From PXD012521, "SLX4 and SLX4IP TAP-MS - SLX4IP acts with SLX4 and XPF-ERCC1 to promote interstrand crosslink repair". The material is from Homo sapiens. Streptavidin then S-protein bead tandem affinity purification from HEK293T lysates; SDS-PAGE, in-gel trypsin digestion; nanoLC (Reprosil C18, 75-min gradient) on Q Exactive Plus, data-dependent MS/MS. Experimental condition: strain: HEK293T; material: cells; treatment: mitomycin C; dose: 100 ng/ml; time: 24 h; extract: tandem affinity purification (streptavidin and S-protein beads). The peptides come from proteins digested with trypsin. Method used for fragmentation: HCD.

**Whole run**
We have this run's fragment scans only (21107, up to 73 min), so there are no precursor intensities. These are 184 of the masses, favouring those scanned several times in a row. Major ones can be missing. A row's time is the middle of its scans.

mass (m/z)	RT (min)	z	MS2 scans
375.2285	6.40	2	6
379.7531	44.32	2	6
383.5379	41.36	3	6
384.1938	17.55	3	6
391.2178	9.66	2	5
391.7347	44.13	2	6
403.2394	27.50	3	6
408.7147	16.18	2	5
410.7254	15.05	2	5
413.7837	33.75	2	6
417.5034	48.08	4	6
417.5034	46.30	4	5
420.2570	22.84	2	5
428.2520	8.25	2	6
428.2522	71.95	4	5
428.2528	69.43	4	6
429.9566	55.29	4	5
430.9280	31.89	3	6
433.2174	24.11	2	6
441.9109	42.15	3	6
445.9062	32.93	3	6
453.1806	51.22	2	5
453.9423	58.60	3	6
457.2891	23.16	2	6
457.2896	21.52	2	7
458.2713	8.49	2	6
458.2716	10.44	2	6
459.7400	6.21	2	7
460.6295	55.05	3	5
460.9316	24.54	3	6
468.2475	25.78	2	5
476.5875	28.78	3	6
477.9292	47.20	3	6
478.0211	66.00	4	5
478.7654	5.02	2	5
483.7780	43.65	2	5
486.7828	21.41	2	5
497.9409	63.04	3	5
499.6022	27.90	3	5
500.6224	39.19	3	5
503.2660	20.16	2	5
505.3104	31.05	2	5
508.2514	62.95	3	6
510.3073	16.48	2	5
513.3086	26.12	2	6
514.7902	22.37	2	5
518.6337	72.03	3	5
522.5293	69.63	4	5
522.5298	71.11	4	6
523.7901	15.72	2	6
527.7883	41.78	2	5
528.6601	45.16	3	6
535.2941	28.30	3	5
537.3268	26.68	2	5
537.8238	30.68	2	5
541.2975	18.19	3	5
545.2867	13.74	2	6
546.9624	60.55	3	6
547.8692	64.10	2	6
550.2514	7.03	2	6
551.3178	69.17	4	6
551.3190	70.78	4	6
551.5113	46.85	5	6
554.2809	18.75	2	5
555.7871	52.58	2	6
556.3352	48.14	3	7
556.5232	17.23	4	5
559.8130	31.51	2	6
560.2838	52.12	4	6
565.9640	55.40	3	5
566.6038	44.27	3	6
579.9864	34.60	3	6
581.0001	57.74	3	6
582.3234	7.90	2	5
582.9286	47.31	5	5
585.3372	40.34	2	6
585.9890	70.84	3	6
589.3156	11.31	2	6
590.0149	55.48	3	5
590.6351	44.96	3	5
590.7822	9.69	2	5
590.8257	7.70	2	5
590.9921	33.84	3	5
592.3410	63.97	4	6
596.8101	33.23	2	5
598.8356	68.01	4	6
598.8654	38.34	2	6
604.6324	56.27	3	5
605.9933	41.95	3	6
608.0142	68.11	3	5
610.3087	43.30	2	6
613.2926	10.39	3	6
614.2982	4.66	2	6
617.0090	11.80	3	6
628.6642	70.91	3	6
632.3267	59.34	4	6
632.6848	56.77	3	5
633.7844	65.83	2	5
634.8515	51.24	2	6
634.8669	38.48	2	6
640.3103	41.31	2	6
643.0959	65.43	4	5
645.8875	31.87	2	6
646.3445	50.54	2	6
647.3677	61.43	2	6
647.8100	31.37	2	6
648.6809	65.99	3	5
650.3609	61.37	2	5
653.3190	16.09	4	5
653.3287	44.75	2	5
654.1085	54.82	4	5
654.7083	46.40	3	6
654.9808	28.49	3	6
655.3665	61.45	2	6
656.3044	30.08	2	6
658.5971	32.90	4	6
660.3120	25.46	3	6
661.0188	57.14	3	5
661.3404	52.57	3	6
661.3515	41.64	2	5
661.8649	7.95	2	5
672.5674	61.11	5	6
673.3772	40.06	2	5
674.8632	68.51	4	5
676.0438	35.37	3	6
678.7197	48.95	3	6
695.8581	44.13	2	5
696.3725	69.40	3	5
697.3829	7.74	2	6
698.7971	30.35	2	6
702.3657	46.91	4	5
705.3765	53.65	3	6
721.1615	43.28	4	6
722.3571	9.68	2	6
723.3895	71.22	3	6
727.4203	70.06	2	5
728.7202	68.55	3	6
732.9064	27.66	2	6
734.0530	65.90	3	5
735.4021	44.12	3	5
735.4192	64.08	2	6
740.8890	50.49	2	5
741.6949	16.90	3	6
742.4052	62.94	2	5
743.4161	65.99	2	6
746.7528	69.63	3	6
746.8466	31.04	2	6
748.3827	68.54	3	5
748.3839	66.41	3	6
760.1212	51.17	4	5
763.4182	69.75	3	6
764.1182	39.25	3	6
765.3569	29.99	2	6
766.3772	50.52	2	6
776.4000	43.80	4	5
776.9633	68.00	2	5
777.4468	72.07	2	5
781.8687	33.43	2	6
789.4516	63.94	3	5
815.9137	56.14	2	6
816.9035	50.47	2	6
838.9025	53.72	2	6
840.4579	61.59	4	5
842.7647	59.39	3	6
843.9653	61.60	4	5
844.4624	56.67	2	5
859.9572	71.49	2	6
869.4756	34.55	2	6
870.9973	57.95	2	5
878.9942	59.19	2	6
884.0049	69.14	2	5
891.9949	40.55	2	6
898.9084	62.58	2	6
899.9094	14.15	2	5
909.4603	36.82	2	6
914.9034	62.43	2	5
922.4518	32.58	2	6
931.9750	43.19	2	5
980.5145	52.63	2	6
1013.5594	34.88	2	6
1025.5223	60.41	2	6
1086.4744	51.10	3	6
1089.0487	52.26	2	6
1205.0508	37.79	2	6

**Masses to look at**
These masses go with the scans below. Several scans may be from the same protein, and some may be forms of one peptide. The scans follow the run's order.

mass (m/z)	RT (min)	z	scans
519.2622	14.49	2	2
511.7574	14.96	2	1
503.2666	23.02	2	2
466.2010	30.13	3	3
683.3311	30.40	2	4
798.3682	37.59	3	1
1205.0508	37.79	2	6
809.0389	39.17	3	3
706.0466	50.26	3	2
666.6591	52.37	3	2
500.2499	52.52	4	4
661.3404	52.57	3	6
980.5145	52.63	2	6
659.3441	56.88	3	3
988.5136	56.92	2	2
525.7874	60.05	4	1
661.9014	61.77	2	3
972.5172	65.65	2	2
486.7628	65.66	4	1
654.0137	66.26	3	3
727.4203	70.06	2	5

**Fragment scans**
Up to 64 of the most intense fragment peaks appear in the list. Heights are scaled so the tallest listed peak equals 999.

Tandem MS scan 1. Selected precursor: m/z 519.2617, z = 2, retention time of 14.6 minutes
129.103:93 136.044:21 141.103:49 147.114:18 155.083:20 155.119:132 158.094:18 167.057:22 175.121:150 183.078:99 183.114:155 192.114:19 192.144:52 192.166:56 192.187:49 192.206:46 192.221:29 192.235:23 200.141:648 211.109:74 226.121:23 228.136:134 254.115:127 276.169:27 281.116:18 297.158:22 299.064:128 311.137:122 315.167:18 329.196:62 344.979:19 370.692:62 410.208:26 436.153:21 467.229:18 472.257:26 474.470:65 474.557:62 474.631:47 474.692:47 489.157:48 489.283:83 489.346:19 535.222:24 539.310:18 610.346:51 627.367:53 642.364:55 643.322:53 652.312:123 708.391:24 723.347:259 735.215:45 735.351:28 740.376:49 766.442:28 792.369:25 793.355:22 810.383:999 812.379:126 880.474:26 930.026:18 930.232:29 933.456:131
Fragment annotation: 810.38 y7; 200.14 a2; 723.35 y6; 175.12 y1; 228.14 b2; 652.31 y5; 489.28 y4; 211.11 b2-NH3; 276.17 y2; 472.26 y4-NH3; 792.37 y7-H2O; 297.16 b3-H2O; 793.36 y7-NH3; 436.15 int(SAM(+31.99)N); 158.09 y1-NH3; 315.17 b3
Proposed peptide: NLSAM(+31.99)NVTR [0.90]
Source protein: Structure-specific endonuclease subunit SLX4 (SLX4, Q8IY92)

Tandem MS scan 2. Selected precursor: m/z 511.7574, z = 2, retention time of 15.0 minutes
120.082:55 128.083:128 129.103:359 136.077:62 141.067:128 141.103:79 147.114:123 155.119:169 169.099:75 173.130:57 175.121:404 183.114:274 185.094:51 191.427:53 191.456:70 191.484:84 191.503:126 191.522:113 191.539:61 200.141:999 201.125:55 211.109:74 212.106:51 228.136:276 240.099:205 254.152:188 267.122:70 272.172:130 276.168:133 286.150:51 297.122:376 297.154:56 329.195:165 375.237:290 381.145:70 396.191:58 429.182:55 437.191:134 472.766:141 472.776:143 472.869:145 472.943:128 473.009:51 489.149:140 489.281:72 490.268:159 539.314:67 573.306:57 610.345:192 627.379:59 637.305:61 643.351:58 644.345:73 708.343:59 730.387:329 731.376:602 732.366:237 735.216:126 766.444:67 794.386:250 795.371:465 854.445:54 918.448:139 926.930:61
Relative to scan 1, this peptide measures about 15.01 Da lighter. Shared peaks include scan 1's b2, y1 and y2. Shifted by that mass: that scan's y5 to 637.31, y6 to 708.34, y7 to 795.37.
Fragment annotation: 200.14 a2; 731.38 y7-CH4SO; 795.37 y7; 175.12 y1; 375.24 y3; 228.14 b2; 490.27 y4; 276.17 y2; 211.11 b2-NH3; 644.35 y6-CH4SO; 637.31 y5; 708.34 y6; 573.31 y5-CH4SO; 297.15 b3-H2O
Proposed peptide: NLSAM(+15.99)N(+0.98)VTR [0.99]
Source protein: Structure-specific endonuclease subunit SLX4 (SLX4, Q8IY92)

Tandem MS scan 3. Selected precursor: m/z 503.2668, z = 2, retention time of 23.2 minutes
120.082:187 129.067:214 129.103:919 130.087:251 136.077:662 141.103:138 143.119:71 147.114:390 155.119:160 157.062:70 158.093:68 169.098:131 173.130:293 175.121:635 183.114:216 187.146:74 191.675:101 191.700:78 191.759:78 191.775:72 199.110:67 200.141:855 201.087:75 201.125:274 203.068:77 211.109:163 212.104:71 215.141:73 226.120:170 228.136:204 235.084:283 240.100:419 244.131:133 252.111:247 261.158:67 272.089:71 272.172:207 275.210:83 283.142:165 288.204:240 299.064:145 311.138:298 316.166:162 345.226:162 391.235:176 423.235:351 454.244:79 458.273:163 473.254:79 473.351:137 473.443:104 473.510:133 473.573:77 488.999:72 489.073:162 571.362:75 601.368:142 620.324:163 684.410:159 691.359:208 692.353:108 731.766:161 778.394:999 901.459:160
Compared with scan 1, this peptide measures about 31.99 Da lighter. The peaks in common include scan 1's b2 and y1. Moved by the same mass: scan 1's y5 to 620.32, y6 to 691.36, y7 to 778.39.
Fragment annotation: 778.39 y7; 200.14 a2; 175.12 y1; 691.36 y6; 228.14 b2; 211.11 b2-NH3; 620.32 y5; 158.09 y1-NH3
Proposed peptide: NLSAMNVTR [0.98]
Source protein: Structure-specific endonuclease subunit SLX4 (SLX4, Q8IY92)

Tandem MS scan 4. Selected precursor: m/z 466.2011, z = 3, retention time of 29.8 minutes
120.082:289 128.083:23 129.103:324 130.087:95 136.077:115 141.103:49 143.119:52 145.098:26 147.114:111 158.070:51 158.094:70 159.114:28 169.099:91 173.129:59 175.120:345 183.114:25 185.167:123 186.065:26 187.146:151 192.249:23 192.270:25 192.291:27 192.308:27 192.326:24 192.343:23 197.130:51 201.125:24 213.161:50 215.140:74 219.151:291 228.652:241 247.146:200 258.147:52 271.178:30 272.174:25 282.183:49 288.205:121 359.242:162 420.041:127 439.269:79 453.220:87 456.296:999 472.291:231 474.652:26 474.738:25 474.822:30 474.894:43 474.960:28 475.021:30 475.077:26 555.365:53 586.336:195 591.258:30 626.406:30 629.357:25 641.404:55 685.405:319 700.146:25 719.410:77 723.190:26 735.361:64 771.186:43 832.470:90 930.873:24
Fragment annotation: 456.30 y4; 175.12 y1; 228.65 y4^2; 359.24 y3; 288.21 y2; 439.27 y4-NH3; 158.09 y1-NH3; 555.37 y5; 282.18 int(PAL); 771.19 b7; 271.18 y2-NH3; 626.41 y6; 700.15 b6
Proposed peptide: SEMEP(+15.99)GAAVPALR plus an iron(III) ion in place of three protons (+52.911 Da), site not determined [0.65] or SEM(+15.99)EPGAAVPALR with an iron(III) ion in place of three protons (+52.911 Da) (unlocalised) [0.25]
Source protein: Structure-specific endonuclease subunit SLX4 (SLX4, Q8IY92)

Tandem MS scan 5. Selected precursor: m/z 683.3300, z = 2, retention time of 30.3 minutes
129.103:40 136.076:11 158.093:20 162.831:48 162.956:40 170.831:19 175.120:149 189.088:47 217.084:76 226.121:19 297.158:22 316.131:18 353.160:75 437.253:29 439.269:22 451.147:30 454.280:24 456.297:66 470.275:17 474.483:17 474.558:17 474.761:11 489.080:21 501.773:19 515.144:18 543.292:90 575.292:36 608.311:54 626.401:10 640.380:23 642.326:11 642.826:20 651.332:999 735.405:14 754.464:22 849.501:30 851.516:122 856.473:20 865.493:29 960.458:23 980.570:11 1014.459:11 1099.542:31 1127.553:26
Fragment annotation: 651.33 parent-CH4SO^2; 175.12 y1; 851.52 y9; 543.29 y11-CH4SO^2; 217.08 b2; 456.30 y4; 189.09 a2; 575.29 y11^2; 451.15 b4-CH4SO; 297.16 int(PGAA); 439.27 y4-NH3; 754.46 y8; 158.09 y1-NH3; 226.12 int(PGA); 501.77 y10^2; 515.14 b4; 1014.46 b11-CH4SO; 626.40 y6
Proposed peptide: SEM(+15.99)EPGAAVPALR, carrying a sodium ion in place of a proton (+21.982 Da) at an undetermined site [0.90]
Source protein: Structure-specific endonuclease subunit SLX4 (SLX4, Q8IY92)

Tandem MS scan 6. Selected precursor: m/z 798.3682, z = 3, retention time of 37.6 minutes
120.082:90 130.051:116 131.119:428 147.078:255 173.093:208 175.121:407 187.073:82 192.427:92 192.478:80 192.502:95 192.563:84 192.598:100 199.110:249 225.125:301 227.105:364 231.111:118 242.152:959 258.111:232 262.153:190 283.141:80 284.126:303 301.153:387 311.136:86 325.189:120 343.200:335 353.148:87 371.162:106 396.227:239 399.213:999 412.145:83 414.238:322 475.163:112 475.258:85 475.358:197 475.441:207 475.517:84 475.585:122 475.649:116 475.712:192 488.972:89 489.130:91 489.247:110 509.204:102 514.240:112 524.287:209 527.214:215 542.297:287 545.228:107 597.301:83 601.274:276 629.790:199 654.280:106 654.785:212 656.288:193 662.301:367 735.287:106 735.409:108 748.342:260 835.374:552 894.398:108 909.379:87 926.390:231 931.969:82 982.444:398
Fragment annotation: 399.21 y3; 242.15 b2; 835.37 y7; 175.12 y1; 982.44 y8; 301.15 int(QTA); 227.11 int(PE); 343.20 b3; 414.24 b4; 284.13 int(PEG); 225.13 b2-NH3; 542.30 b5; 601.27 y5; 748.34 y6; 199.11 int(PE-CO); 396.23 b4-H2O; 524.29 b5-H2O; 173.09 int(TA); 262.15 y2; 325.19 b3-H2O; 514.24 y4; 371.16 int(PEGS); 120.08 imm F; 187.07 int(EG); 283.14 int(QTA-H2O)
Proposed peptide: LQTAQPEGSSSPPMFSFSDHSR [0.90]
Source protein: Structure-specific endonuclease subunit SLX4 (SLX4, Q8IY92)

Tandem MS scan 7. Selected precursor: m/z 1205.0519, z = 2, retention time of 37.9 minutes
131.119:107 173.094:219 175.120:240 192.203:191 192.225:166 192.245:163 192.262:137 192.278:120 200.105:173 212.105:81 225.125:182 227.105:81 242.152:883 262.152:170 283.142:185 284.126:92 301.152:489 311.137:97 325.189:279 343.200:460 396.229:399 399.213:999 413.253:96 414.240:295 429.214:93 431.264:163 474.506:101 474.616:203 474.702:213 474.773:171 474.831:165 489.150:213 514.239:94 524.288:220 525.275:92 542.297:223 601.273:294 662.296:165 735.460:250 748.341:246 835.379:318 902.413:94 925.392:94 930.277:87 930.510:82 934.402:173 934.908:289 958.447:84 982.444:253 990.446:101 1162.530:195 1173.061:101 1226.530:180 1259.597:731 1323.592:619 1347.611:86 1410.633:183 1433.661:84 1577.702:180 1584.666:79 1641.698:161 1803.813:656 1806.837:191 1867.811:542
Compared with scan 6, the neutral mass is about 16.01 Da heavier. Shared peaks include scan 6's y1, y2, y3, y4, y5, y6, y7 and y8.
Fragment annotation: 399.21 y3; 242.15 b2; 1259.60 y11-CH4SO; 1803.81 y17-CH4SO; 1323.59 y11; 1867.81 y17; 301.15 int(QTA); 343.20 b3; 396.23 b4-H2O; 835.38 y7; 414.24 b4; 601.27 y5; 934.91 y17^2 isotope; 325.19 b3-H2O; 982.44 y8; 748.34 y6; 175.12 y1; 542.30 b5; 524.29 b5-H2O; 173.09 int(TA); 1162.53 y10-CH4SO; 283.14 int(QTA-H2O); 1410.63 y12; 225.13 b2-NH3; 1226.53 y10; 1577.70 y15-CH4SO; 934.40 y17^2; 200.11 int(AQ); 262.15 y2; 662.30 y11^2; 1641.70 y15; 925.39 y17-H2O^2; 514.24 y4; 429.21 int(QTAQ); 284.13 int(PEG); 525.28 b5-NH3; 1433.66 y13-CH4SO; 227.11 int(PE); 1584.67 y14
Proposed peptide: LQTAQPEGSSSPPM(+15.99)FSFSDHSR [0.99]
Source protein: Structure-specific endonuclease subunit SLX4 (SLX4, Q8IY92)

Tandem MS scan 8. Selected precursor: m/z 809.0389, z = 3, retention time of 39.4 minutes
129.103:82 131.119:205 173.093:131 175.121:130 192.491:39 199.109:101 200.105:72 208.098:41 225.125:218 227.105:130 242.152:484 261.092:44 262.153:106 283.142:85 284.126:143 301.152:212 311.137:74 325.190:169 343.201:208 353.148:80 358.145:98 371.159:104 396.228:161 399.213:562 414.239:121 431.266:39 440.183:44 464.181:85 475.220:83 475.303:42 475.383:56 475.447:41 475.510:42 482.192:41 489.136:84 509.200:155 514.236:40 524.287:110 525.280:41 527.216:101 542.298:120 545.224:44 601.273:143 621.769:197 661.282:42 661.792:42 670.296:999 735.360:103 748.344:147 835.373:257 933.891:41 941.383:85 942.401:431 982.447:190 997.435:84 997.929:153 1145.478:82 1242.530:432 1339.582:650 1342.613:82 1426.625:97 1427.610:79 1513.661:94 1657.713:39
Against scan 6, the neutral mass is about 32.01 Da heavier. Recurring here: that scan's y1, y2, y3, y4, y5, y6, y7 and y8.
Fragment annotation: 670.30 y11^2; 1339.58 y11; 399.21 y3; 242.15 b2; 1242.53 y10; 942.40 y17^2; 835.37 y7; 225.13 b2-NH3; 301.15 int(QTA); 343.20 b3; 621.77 y10^2; 982.45 y8; 325.19 b3-H2O; 396.23 b4-H2O; 997.93 y18-NH3^2; 748.34 y6; 601.27 y5; 284.13 int(PEG); 173.09 int(TA); 227.11 int(PE); 175.12 y1; 414.24 b4; 542.30 b5; 524.29 b5-H2O; 262.15 y2; 371.16 int(PEGS); 199.11 int(PE-CO); 358.15 int(PPM(+31.99)); 1426.63 y12; 1513.66 y13; 283.14 int(QTA-H2O); 997.44 y18-H2O^2; 1145.48 y9; 200.11 int(AQ); 545.22 int(PEGSSS); 261.09 int(PM(+31.99)); 933.89 y17-NH3^2; 514.24 y4; 1657.71 y15
Proposed peptide: LQTAQPEGSSSPPM(+31.99)FSFSDHSR [0.90]
Source protein: Structure-specific endonuclease subunit SLX4 (SLX4, Q8IY92)

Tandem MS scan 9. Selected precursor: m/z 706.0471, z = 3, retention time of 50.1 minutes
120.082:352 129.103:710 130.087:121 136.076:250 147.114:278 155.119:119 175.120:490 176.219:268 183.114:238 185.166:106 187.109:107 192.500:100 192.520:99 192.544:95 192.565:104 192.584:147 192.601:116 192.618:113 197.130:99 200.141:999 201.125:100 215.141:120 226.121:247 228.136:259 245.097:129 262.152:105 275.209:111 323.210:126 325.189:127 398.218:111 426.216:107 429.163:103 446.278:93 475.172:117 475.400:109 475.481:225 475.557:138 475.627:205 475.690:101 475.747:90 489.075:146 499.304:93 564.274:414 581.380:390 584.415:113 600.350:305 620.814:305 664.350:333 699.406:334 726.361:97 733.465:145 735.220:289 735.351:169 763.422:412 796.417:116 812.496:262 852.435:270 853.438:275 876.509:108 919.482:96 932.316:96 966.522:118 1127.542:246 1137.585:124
Fragment annotation: 175.12 y1; 564.27 b10^2; 763.42 y7; 664.35 y6; 620.81 b11^2; 600.35 y6-CH4SO; 1127.54 b10; 876.51 y8; 262.15 y2; 429.16 int(PSED); 919.48 b17-NH3^2; 446.28 y4; 499.30 b4
Proposed peptide: RKVDEAPSEDLLVAM(+15.99)ALSR [0.99]
Source protein: Structure-specific endonuclease subunit SLX4 (SLX4, Q8IY92)

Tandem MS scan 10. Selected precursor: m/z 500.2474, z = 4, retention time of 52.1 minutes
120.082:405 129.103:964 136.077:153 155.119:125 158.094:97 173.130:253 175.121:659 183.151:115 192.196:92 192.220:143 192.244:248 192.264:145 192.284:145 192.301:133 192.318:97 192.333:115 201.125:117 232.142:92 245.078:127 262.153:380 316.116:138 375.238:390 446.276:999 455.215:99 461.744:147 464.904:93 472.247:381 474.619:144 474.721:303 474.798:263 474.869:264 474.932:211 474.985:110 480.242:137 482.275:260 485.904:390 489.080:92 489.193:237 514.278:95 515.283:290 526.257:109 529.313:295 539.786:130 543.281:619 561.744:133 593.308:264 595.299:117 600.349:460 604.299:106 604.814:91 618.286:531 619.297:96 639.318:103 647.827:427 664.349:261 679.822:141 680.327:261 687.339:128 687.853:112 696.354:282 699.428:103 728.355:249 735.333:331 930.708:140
Against scan 9, this peptide measures about 118.16 Da lighter. The peaks in common include scan 9's y1, y2, y4 and y6. Shifted by that mass, divided by the ion's charge: scan 9's b11^2 to 561.74 (b10^2 here).
Fragment annotation: 446.28 y4; 175.12 y1; 543.28 b5; 618.29 b11^2; 600.35 y6-CH4SO; 647.83 y12-CH4SO^2; 375.24 y3; 472.25 b4; 262.15 y2; 529.31 y5-CH4SO; 515.28 a5; 696.35 y13-CH4SO^2; 593.31 y5; 664.35 y6; 728.36 y13^2; 679.82 y12^2; 316.12 int(DEA); 561.74 b10^2; 526.26 b5-NH3; 455.22 b4-NH3; 158.09 y1-NH3
Proposed peptide: KVDEAPSEDLLVAM(+15.99)ALSR, carrying a calcium ion in place of two protons (+37.947 Da) at an undetermined site [0.90]
Source protein: Structure-specific endonuclease subunit SLX4 (SLX4, Q8IY92)

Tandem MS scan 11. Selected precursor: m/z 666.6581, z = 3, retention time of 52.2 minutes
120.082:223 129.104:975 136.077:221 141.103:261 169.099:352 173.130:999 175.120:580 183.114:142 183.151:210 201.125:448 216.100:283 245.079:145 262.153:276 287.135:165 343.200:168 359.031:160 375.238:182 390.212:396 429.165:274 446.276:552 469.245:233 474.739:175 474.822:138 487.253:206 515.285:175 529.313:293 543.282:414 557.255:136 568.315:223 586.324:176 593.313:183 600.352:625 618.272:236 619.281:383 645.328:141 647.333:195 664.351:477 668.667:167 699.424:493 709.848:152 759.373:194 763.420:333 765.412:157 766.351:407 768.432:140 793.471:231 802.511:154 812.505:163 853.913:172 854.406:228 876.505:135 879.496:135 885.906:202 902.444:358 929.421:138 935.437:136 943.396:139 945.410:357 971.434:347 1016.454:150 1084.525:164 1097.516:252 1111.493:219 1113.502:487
The same neutral mass as scan 10, in a different charge state and at about the same time. The peaks in common include that scan's b5, y1, y2, y3, y4, y5 and y6.
Fragment annotation: 600.35 y6-CH4SO; 175.12 y1; 446.28 y4; 699.42 y7-CH4SO; 664.35 y6; 543.28 b5; 763.42 y7; 529.31 y5-CH4SO; 262.15 y2; 885.91 y16^2; 593.31 y5; 375.24 y3; 515.29 a5; 343.20 b3; 812.51 y8-CH4SO; 645.33 parent-CH4SO^3; 935.44 y17^2; 876.51 y8
Proposed peptide: KVDEAPSEDLLVAM(+15.99)ALSR and a calcium ion in place of two protons (+37.947 Da), position not fixed by the fragments [0.90]
Source protein: Structure-specific endonuclease subunit SLX4 (SLX4, Q8IY92)

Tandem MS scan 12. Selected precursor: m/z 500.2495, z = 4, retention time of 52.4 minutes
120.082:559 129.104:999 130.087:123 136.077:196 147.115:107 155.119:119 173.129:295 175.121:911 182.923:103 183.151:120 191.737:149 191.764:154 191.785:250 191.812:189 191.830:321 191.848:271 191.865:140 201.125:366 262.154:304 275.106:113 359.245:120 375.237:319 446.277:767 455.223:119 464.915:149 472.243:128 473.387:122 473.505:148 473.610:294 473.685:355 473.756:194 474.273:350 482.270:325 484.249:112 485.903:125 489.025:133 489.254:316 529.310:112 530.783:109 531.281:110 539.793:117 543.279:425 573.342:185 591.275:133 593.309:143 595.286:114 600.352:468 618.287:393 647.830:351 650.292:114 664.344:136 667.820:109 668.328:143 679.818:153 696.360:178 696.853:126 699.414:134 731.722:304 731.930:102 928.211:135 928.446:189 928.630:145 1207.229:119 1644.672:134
The same precursor as scan 10 and at about the same time. A modification may sit on another residue here, which would move the fragments between the two sites. The peaks in common include that scan's b11^2, y1, y2, y3, y4, y5, y6 and y12^2.
Fragment annotation: 175.12 y1; 446.28 y4; 600.35 y6-CH4SO; 543.28 b5; 618.29 b11^2; 375.24 y3; 262.15 y2; 679.82 y12^2; 593.31 y5; 668.33 b12^2 isotope; 664.34 y6; 699.41 y7-CH4SO; 472.24 b4; 455.22 b4-NH3; 529.31 y5-CH4SO; 484.25 parent-CH4SO^4; 667.82 b12^2
Proposed peptide: KVDEAPSEDLLVAM(+15.99)ALSR with a calcium ion in place of two protons (+37.947 Da); the site is not settled [0.90]
Source protein: Structure-specific endonuclease subunit SLX4 (SLX4, Q8IY92)

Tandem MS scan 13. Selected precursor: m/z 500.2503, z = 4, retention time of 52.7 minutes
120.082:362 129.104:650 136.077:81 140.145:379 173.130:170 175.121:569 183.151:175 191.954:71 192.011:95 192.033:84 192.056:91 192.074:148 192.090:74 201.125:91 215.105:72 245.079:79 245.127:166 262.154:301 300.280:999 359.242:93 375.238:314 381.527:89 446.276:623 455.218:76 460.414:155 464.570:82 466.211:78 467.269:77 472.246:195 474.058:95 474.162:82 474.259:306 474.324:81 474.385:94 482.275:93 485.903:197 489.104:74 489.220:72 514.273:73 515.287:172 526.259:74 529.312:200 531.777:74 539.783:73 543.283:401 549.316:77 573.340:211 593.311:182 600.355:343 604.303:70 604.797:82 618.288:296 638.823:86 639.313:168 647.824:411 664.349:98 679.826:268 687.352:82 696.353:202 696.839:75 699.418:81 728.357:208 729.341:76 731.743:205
Same precursor as scan 12 and at about the same time. A modification may sit on another residue here, which would move the fragments between the two sites. The peaks in common include scan 12's b11^2, y1, y2, y3, y4, y5, y6 and y12^2.
Fragment annotation: 446.28 y4; 175.12 y1; 543.28 b5; 600.36 y6-CH4SO; 375.24 y3; 262.15 y2; 618.29 b11^2; 679.83 y12^2; 728.36 y13^2; 696.35 y13-CH4SO^2; 529.31 y5-CH4SO; 472.25 b4; 593.31 y5; 515.29 a5; 245.13 y2-NH3; 664.35 y6; 699.42 y7-CH4SO; 455.22 b4-NH3; 526.26 b5-NH3
Proposed peptide: KVDEAPSEDLLVAM(+15.99)ALSR with a potassium ion in place of a proton (+37.956 Da) (unlocalised) [0.90]
Source protein: Structure-specific endonuclease subunit SLX4 (SLX4, Q8IY92)

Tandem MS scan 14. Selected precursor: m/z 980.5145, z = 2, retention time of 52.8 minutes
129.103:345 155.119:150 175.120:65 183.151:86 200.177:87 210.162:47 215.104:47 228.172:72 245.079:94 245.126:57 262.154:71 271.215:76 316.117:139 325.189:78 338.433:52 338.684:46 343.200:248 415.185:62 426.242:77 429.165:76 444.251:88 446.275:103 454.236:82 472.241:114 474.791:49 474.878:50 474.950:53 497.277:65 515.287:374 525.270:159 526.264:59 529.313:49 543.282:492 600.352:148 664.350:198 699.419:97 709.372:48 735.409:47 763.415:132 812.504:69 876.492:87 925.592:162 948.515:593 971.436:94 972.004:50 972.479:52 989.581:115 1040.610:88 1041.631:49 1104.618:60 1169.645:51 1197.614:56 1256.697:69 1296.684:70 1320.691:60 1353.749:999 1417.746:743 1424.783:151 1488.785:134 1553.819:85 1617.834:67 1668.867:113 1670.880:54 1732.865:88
Relative to scan 11, this peptide measures about 37.94 Da lighter. Recurring here: scan 11's b3, b5, y1, y2, y4, y6, y7 and y8.
Fragment annotation: 1353.75 y13-CH4SO; 1417.75 y13; 948.52 parent-CH4SO^2; 543.28 b5; 515.29 a5; 343.20 b3; 664.35 y6; 925.59 y9-CH4SO; 525.27 b5-H2O; 1424.78 y14-CH4SO; 600.35 y6-CH4SO; 316.12 int(DEA); 1488.79 y14; 763.42 y7; 989.58 y9; 472.24 b4; 1668.87 y16-CH4SO; 446.28 y4; 699.42 y7-CH4SO; 971.44 b9; 245.08 int(DE); 444.25 a4; 1732.87 y16; 200.18 a2; 876.49 y8; 1553.82 y15-CH4SO; 454.24 b4-H2O; 325.19 b3-H2O; 429.17 int(PSED); 228.17 b2; 262.15 y2; 1296.68 b12; 1256.70 y12-CH4SO; 812.50 y8-CH4SO; 1617.83 y15; 175.12 y1; 415.19 int(VDEA); 1320.69 y12; 1104.62 y10; 526.26 b5-NH3; 245.13 y2-NH3; 1197.61 b11; 972.00 parent-NH3^2; 529.31 y5-CH4SO; 709.37 y13^2; 215.10 int(VD); 210.16 b2-H2O
Proposed peptide: KVDEAPSEDLLVAM(+15.99)ALSR [0.99]
Source protein: Structure-specific endonuclease subunit SLX4 (SLX4, Q8IY92)

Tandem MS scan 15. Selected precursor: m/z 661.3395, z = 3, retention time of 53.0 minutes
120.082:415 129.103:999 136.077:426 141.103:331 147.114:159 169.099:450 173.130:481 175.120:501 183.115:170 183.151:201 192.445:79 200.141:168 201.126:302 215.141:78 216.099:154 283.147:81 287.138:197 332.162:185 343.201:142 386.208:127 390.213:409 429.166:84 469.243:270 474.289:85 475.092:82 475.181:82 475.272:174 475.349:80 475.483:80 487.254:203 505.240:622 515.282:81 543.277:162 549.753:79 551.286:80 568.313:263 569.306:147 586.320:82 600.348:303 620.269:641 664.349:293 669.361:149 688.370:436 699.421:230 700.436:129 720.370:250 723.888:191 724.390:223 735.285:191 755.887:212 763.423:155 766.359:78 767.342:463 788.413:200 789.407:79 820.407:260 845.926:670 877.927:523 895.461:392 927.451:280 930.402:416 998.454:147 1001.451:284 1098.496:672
Fragment annotation: 505.24 y4; 175.12 y1; 173.13 a2; 136.08 imm Y; 120.08 imm F; 390.21 y3; 201.13 b2; 469.24 b5-H2O; 568.31 b6-H2O; 487.25 b5; 287.14 int(TNA); 332.16 int(PAY); 183.12 b2-H2O; 386.21 int(VTNA); 586.32 b6; 766.36 y6
Proposed peptide: TVTNAVVTVPAYFNDSQR [0.85]
Source protein: Heat shock cognate 71 kDa protein (HSPA8, P11142)

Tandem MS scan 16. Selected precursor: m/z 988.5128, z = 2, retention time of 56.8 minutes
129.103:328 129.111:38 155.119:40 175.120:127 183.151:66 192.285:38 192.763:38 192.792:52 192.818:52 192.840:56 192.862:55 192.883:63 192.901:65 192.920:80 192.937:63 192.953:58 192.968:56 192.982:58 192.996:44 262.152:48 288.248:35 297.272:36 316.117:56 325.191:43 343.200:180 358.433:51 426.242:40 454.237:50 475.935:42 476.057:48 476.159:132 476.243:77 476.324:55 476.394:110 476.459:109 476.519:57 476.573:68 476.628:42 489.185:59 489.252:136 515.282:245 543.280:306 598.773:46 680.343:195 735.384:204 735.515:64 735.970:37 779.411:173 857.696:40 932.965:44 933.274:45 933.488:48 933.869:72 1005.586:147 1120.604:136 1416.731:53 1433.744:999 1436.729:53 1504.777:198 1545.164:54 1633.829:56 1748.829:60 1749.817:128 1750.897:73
Compared with scan 14, the neutral mass is about 16.00 Da heavier. Shared peaks include that scan's b3, b5, y1 and y2. Shifted by that mass: scan 14's y6 to 680.34, y7 to 779.41, y9 to 1005.59, y10 to 1120.60, y13 to 1433.74.
Fragment annotation: 1433.74 y13; 543.28 b5; 515.28 a5; 1504.78 y14; 680.34 y6; 343.20 b3; 779.41 y7; 1005.59 y9; 1120.60 y10; 175.12 y1; 1748.83 y16; 1633.83 y15; 316.12 int(DEA); 454.24 b4-H2O; 262.15 y2; 325.19 b3-H2O
Proposed peptide: KVDEAPSEDLLVAM(+31.99)ALSR [0.85]
Source protein: Structure-specific endonuclease subunit SLX4 (SLX4, Q8IY92)

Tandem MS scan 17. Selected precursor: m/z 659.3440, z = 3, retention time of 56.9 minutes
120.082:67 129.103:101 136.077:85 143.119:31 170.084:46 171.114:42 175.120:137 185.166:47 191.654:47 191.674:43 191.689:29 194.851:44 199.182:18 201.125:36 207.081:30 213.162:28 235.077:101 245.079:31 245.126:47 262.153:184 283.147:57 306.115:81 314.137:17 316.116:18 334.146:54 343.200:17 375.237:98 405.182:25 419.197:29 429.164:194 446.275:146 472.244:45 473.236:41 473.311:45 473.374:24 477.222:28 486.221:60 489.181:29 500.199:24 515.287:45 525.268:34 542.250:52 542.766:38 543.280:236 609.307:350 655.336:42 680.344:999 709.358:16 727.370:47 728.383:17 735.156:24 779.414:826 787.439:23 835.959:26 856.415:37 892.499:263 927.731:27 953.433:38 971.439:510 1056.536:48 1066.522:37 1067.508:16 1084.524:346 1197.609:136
Same neutral mass as scan 16, in a different charge state and at about the same time. The peaks in common include scan 16's b3, b5, y1, y2, y6 and y7.
Fragment annotation: 680.34 y6; 779.41 y7; 971.44 b9; 609.31 y5; 1084.52 b10; 892.50 y8; 543.28 b5; 429.16 int(PSED); 262.15 y2; 446.28 y4; 175.12 y1; 1197.61 b11; 235.08 int(AM(+31.99)); 375.24 y3; 306.12 int(AM(+31.99)A); 486.22 b9^2; 334.15 int(VAM(+31.99)); 542.25 int(PSEDL); 1056.54 a10; 245.13 y2-NH3; 727.37 b7; 185.17 int(LV-CO); 472.24 b4; 515.29 a5; 171.11 int(VA); 655.34 int(PSEDLL); 953.43 b9-H2O; 542.77 b10^2; 856.42 b8; 1066.52 b10-H2O; 201.13 int(LS); 525.27 b5-H2O; 143.12 int(VA-CO); 245.08 int(DE); 207.08 int(AM(+31.99)-CO); 419.20 int(AM(+31.99)AL); 477.22 b9-H2O^2; 213.16 int(LV); 405.18 int(VAM(+31.99)A); 316.12 int(DEA); 343.20 b3; 314.14 int(PSE); 709.36 b7-H2O
Proposed peptide: KVDEAPSEDLLVAM(+31.99)ALSR [0.90]
Source protein: Structure-specific endonuclease subunit SLX4 (SLX4, Q8IY92)

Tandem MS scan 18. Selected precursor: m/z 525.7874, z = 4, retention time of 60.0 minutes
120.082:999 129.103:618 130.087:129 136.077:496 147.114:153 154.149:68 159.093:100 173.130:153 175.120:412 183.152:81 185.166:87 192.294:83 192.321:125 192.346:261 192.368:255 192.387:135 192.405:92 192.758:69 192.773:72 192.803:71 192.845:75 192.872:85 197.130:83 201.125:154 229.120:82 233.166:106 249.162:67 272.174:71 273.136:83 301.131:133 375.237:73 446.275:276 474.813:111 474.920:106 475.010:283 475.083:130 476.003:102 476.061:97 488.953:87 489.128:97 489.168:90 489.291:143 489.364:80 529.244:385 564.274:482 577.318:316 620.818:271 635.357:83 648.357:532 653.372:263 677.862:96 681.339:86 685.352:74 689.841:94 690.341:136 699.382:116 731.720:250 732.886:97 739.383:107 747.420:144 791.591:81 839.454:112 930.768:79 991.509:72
Against scan 9, the neutral mass is about 16.00 Da lighter. Shared peaks include scan 9's b10^2, b11^2, y1 and y4. Shifted by that mass: that scan's y6 to 648.36, y7 to 747.42.
Fragment annotation: 648.36 y6; 564.27 b10^2; 175.12 y1; 577.32 y5; 446.28 y4; 620.82 b11^2; 747.42 y7; 699.38 b6; 375.24 y3
Proposed peptide: RKVDEAPSEDLLVAMALSR [0.99]
Source protein: Structure-specific endonuclease subunit SLX4 (SLX4, Q8IY92)

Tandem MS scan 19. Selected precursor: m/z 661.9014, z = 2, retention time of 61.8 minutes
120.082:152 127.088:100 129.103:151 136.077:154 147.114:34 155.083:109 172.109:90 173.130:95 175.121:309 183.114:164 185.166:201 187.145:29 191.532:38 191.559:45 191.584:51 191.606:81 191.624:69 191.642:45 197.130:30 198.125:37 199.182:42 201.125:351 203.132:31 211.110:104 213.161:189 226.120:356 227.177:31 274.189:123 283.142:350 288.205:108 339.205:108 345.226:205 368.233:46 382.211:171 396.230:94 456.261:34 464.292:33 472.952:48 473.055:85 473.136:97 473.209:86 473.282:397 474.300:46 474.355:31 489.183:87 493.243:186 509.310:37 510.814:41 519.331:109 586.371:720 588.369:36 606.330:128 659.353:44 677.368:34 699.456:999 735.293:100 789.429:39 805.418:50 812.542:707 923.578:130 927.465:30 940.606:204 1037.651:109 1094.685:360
Fragment annotation: 699.46 y6; 586.37 y5; 812.54 y7; 473.28 y4; 1094.69 y10; 226.12 int(PQ); 201.13 a2; 283.14 int(GPQ); 175.12 y1; 345.23 y3; 940.61 y8; 493.24 b5-H2O; 382.21 int(VGPQ); 923.58 y8-NH3; 606.33 b6-H2O; 274.19 y2; 155.08 int(GP); 519.33 y9^2; 1037.65 y9; 339.21 int(PQL); 211.11 b2-H2O; 127.09 int(GP-CO); 396.23 int(GPQL); 199.18 int(LL-CO); 510.81 y9-NH3^2; 198.13 int(PQ-CO); 456.26 y4-NH3; 227.18 int(LL)
Proposed peptide: EVGPQLLLQAVR [0.99]
Source protein: Structure-specific endonuclease subunit SLX4 (SLX4, Q8IY92)

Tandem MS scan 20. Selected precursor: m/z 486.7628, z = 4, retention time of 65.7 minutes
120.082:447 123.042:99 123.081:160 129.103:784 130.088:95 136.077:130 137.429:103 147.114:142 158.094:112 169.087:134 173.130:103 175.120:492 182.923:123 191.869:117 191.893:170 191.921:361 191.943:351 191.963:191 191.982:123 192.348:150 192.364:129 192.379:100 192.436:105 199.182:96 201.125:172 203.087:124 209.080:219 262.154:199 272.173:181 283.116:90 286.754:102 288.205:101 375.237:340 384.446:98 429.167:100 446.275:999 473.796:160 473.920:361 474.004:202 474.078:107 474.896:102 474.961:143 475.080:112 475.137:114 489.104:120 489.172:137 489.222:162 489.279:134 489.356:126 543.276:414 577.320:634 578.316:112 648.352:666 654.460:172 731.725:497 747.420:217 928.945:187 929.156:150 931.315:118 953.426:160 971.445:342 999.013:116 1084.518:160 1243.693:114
Relative to scan 14, this peptide measures about 15.99 Da lighter. Shared peaks include that scan's b5, b9, y1, y2 and y4. Moved by the same mass: that scan's y6 to 648.35, y7 to 747.42.
Fragment annotation: 446.28 y4; 648.35 y6; 577.32 y5; 175.12 y1; 543.28 b5; 971.45 b9; 375.24 y3; 747.42 y7; 262.15 y2; 953.43 b9-H2O; 1084.52 b10; 158.09 y1-NH3; 429.17 int(PSED)
Proposed peptide: KVDEAPSEDLLVAMALSR [0.99]
Source protein: Structure-specific endonuclease subunit SLX4 (SLX4, Q8IY92)

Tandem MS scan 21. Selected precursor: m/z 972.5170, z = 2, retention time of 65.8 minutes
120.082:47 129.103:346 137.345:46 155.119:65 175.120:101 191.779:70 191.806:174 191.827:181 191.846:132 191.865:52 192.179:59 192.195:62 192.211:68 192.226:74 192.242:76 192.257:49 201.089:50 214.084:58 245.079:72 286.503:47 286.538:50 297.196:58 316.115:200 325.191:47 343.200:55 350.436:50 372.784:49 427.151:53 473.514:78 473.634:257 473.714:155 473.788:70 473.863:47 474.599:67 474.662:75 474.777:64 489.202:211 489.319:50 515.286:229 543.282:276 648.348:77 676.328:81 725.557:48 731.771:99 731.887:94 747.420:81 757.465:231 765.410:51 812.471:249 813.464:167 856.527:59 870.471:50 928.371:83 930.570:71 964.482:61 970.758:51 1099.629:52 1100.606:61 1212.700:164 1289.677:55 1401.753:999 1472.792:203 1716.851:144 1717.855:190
The same neutral mass as scan 20, in a different charge state and at about the same time. Recurring here: scan 20's b5, y1, y6 and y7.
Fragment annotation: 1401.75 y13; 543.28 b5; 515.29 a5; 1472.79 y14; 316.12 int(DEA); 1717.86 y16 isotope; 1716.85 y16; 175.12 y1; 747.42 y7; 648.35 y6; 343.20 b3; 325.19 b3-H2O
Proposed peptide: KVDEAPSEDLLVAMALSR [0.90]
Source protein: Structure-specific endonuclease subunit SLX4 (SLX4, Q8IY92)

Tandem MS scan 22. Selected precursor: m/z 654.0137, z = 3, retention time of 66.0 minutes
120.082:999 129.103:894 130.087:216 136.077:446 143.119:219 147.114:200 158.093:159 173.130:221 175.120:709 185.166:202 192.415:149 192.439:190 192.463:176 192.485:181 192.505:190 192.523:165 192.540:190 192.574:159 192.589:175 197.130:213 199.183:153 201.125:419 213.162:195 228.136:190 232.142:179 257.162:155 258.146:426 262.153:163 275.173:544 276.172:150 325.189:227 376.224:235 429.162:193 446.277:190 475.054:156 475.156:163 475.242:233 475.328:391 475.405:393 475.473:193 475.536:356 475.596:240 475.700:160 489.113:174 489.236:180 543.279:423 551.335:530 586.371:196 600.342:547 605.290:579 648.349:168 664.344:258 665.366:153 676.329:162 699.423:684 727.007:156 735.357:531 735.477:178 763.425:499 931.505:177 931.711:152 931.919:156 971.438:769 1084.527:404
The same neutral mass as scan 14, in a different charge state, but 13 min later. The peaks in common include that scan's b5, b9, y1, y2, y4, y6 and y7.
Fragment annotation: 971.44 b9; 175.12 y1; 699.42 y7-CH4SO; 763.43 y7; 543.28 b5; 1084.53 b10; 664.34 y6; 325.19 b3-H2O; 429.16 int(PSED); 446.28 y4; 648.35 parent-NH3^3; 262.15 y2; 158.09 y1-NH3
Proposed peptide: KVDEAPSEDLLVAM(+15.99)ALSR [0.90]
Source protein: Structure-specific endonuclease subunit SLX4 (SLX4, Q8IY92)

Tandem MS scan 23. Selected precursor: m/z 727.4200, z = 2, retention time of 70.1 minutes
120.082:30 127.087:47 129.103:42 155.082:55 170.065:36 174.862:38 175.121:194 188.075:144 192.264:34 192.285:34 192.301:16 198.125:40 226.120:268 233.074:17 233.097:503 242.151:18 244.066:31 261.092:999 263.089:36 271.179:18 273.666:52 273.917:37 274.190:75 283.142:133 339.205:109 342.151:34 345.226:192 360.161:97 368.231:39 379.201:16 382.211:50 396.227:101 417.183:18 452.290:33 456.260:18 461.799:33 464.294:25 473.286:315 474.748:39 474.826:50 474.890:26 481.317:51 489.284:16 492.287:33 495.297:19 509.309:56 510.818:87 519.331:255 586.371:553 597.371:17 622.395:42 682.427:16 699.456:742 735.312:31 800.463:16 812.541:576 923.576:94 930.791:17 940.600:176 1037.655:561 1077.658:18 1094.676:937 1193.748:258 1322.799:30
Compared with scan 19, this peptide measures about 131.04 Da heavier. The peaks in common include that scan's y4, y5, y6, y7, y8, y9, y9^2 and y10.
Fragment annotation: 261.09 b2; 1094.68 y10; 699.46 y6; 812.54 y7; 1037.66 y9; 586.37 y5; 233.10 a2; 473.29 y4; 226.12 int(PQ); 1193.75 y11; 519.33 y9^2; 175.12 y1; 345.23 y3; 940.60 y8; 283.14 int(GPQ); 339.21 int(PQL); 396.23 int(GPQL); 360.16 b3; 923.58 y8-NH3; 510.82 y9-NH3^2; 274.19 y2; 155.08 int(GP); 382.21 int(VGPQ); 127.09 int(GP-CO); 198.13 int(PQ-CO); 342.15 b3-H2O; 452.29 int(PQLL); 1322.80 y12; 1077.66 y10-NH3; 456.26 y4-NH3; 242.15 int(QL); 417.18 b4; 597.37 y11^2; 682.43 y6-NH3
Proposed peptide: MEVGPQLLLQAVR [0.99]
Source protein: Structure-specific endonuclease subunit SLX4 (SLX4, Q8IY92)

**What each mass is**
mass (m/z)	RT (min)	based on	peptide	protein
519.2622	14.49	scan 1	NLSAM(+31.99)NVTR	SLX4
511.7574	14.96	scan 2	NLSAM(+15.99)N(+0.98)VTR	SLX4
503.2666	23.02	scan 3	NLSAMNVTR	SLX4
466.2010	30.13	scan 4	SEMEP(+15.99)GAAVPALR with an iron(III) ion in place of three protons (+52.911 Da); the site is not settled (site uncertain)	SLX4
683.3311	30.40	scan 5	SEM(+15.99)EPGAAVPALR with a sodium ion in place of a proton (+21.982 Da); the site is not settled	SLX4
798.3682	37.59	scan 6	LQTAQPEGSSSPPMFSFSDHSR	SLX4
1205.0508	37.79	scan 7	LQTAQPEGSSSPPM(+15.99)FSFSDHSR	SLX4
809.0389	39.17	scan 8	LQTAQPEGSSSPPM(+31.99)FSFSDHSR	SLX4
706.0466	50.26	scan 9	RKVDEAPSEDLLVAM(+15.99)ALSR	SLX4
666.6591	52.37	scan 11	KVDEAPSEDLLVAM(+15.99)ALSR with a calcium ion in place of two protons (+37.947 Da); the site is not settled	SLX4
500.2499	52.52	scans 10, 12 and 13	KVDEAPSEDLLVAM(+15.99)ALSR and a calcium ion in place of two protons (+37.947 Da), position not fixed by the fragments	SLX4
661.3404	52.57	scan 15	TVTNAVVTVPAYFNDSQR	HSPA8
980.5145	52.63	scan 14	KVDEAPSEDLLVAM(+15.99)ALSR	SLX4
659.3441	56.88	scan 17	KVDEAPSEDLLVAM(+31.99)ALSR	SLX4
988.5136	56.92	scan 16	KVDEAPSEDLLVAM(+31.99)ALSR	SLX4
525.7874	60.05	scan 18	RKVDEAPSEDLLVAMALSR	SLX4
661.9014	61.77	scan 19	EVGPQLLLQAVR	SLX4
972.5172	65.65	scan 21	KVDEAPSEDLLVAMALSR	SLX4
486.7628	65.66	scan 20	KVDEAPSEDLLVAMALSR	SLX4
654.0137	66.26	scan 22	KVDEAPSEDLLVAM(+15.99)ALSR	SLX4
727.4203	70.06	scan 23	MEVGPQLLLQAVR	SLX4

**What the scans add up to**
- Scans 1, 2, 3, 4, 5, 6, 7, 8, 9, 10, 11, 12, 13, 14, 16, 17, 18, 19, 20, 21, 22 and 23: 7 peptides of Structure-specific endonuclease subunit SLX4 (SLX4, Q8IY92). These scans cover residues 302-310, 360-394 and 411-442 of its 1834 residues.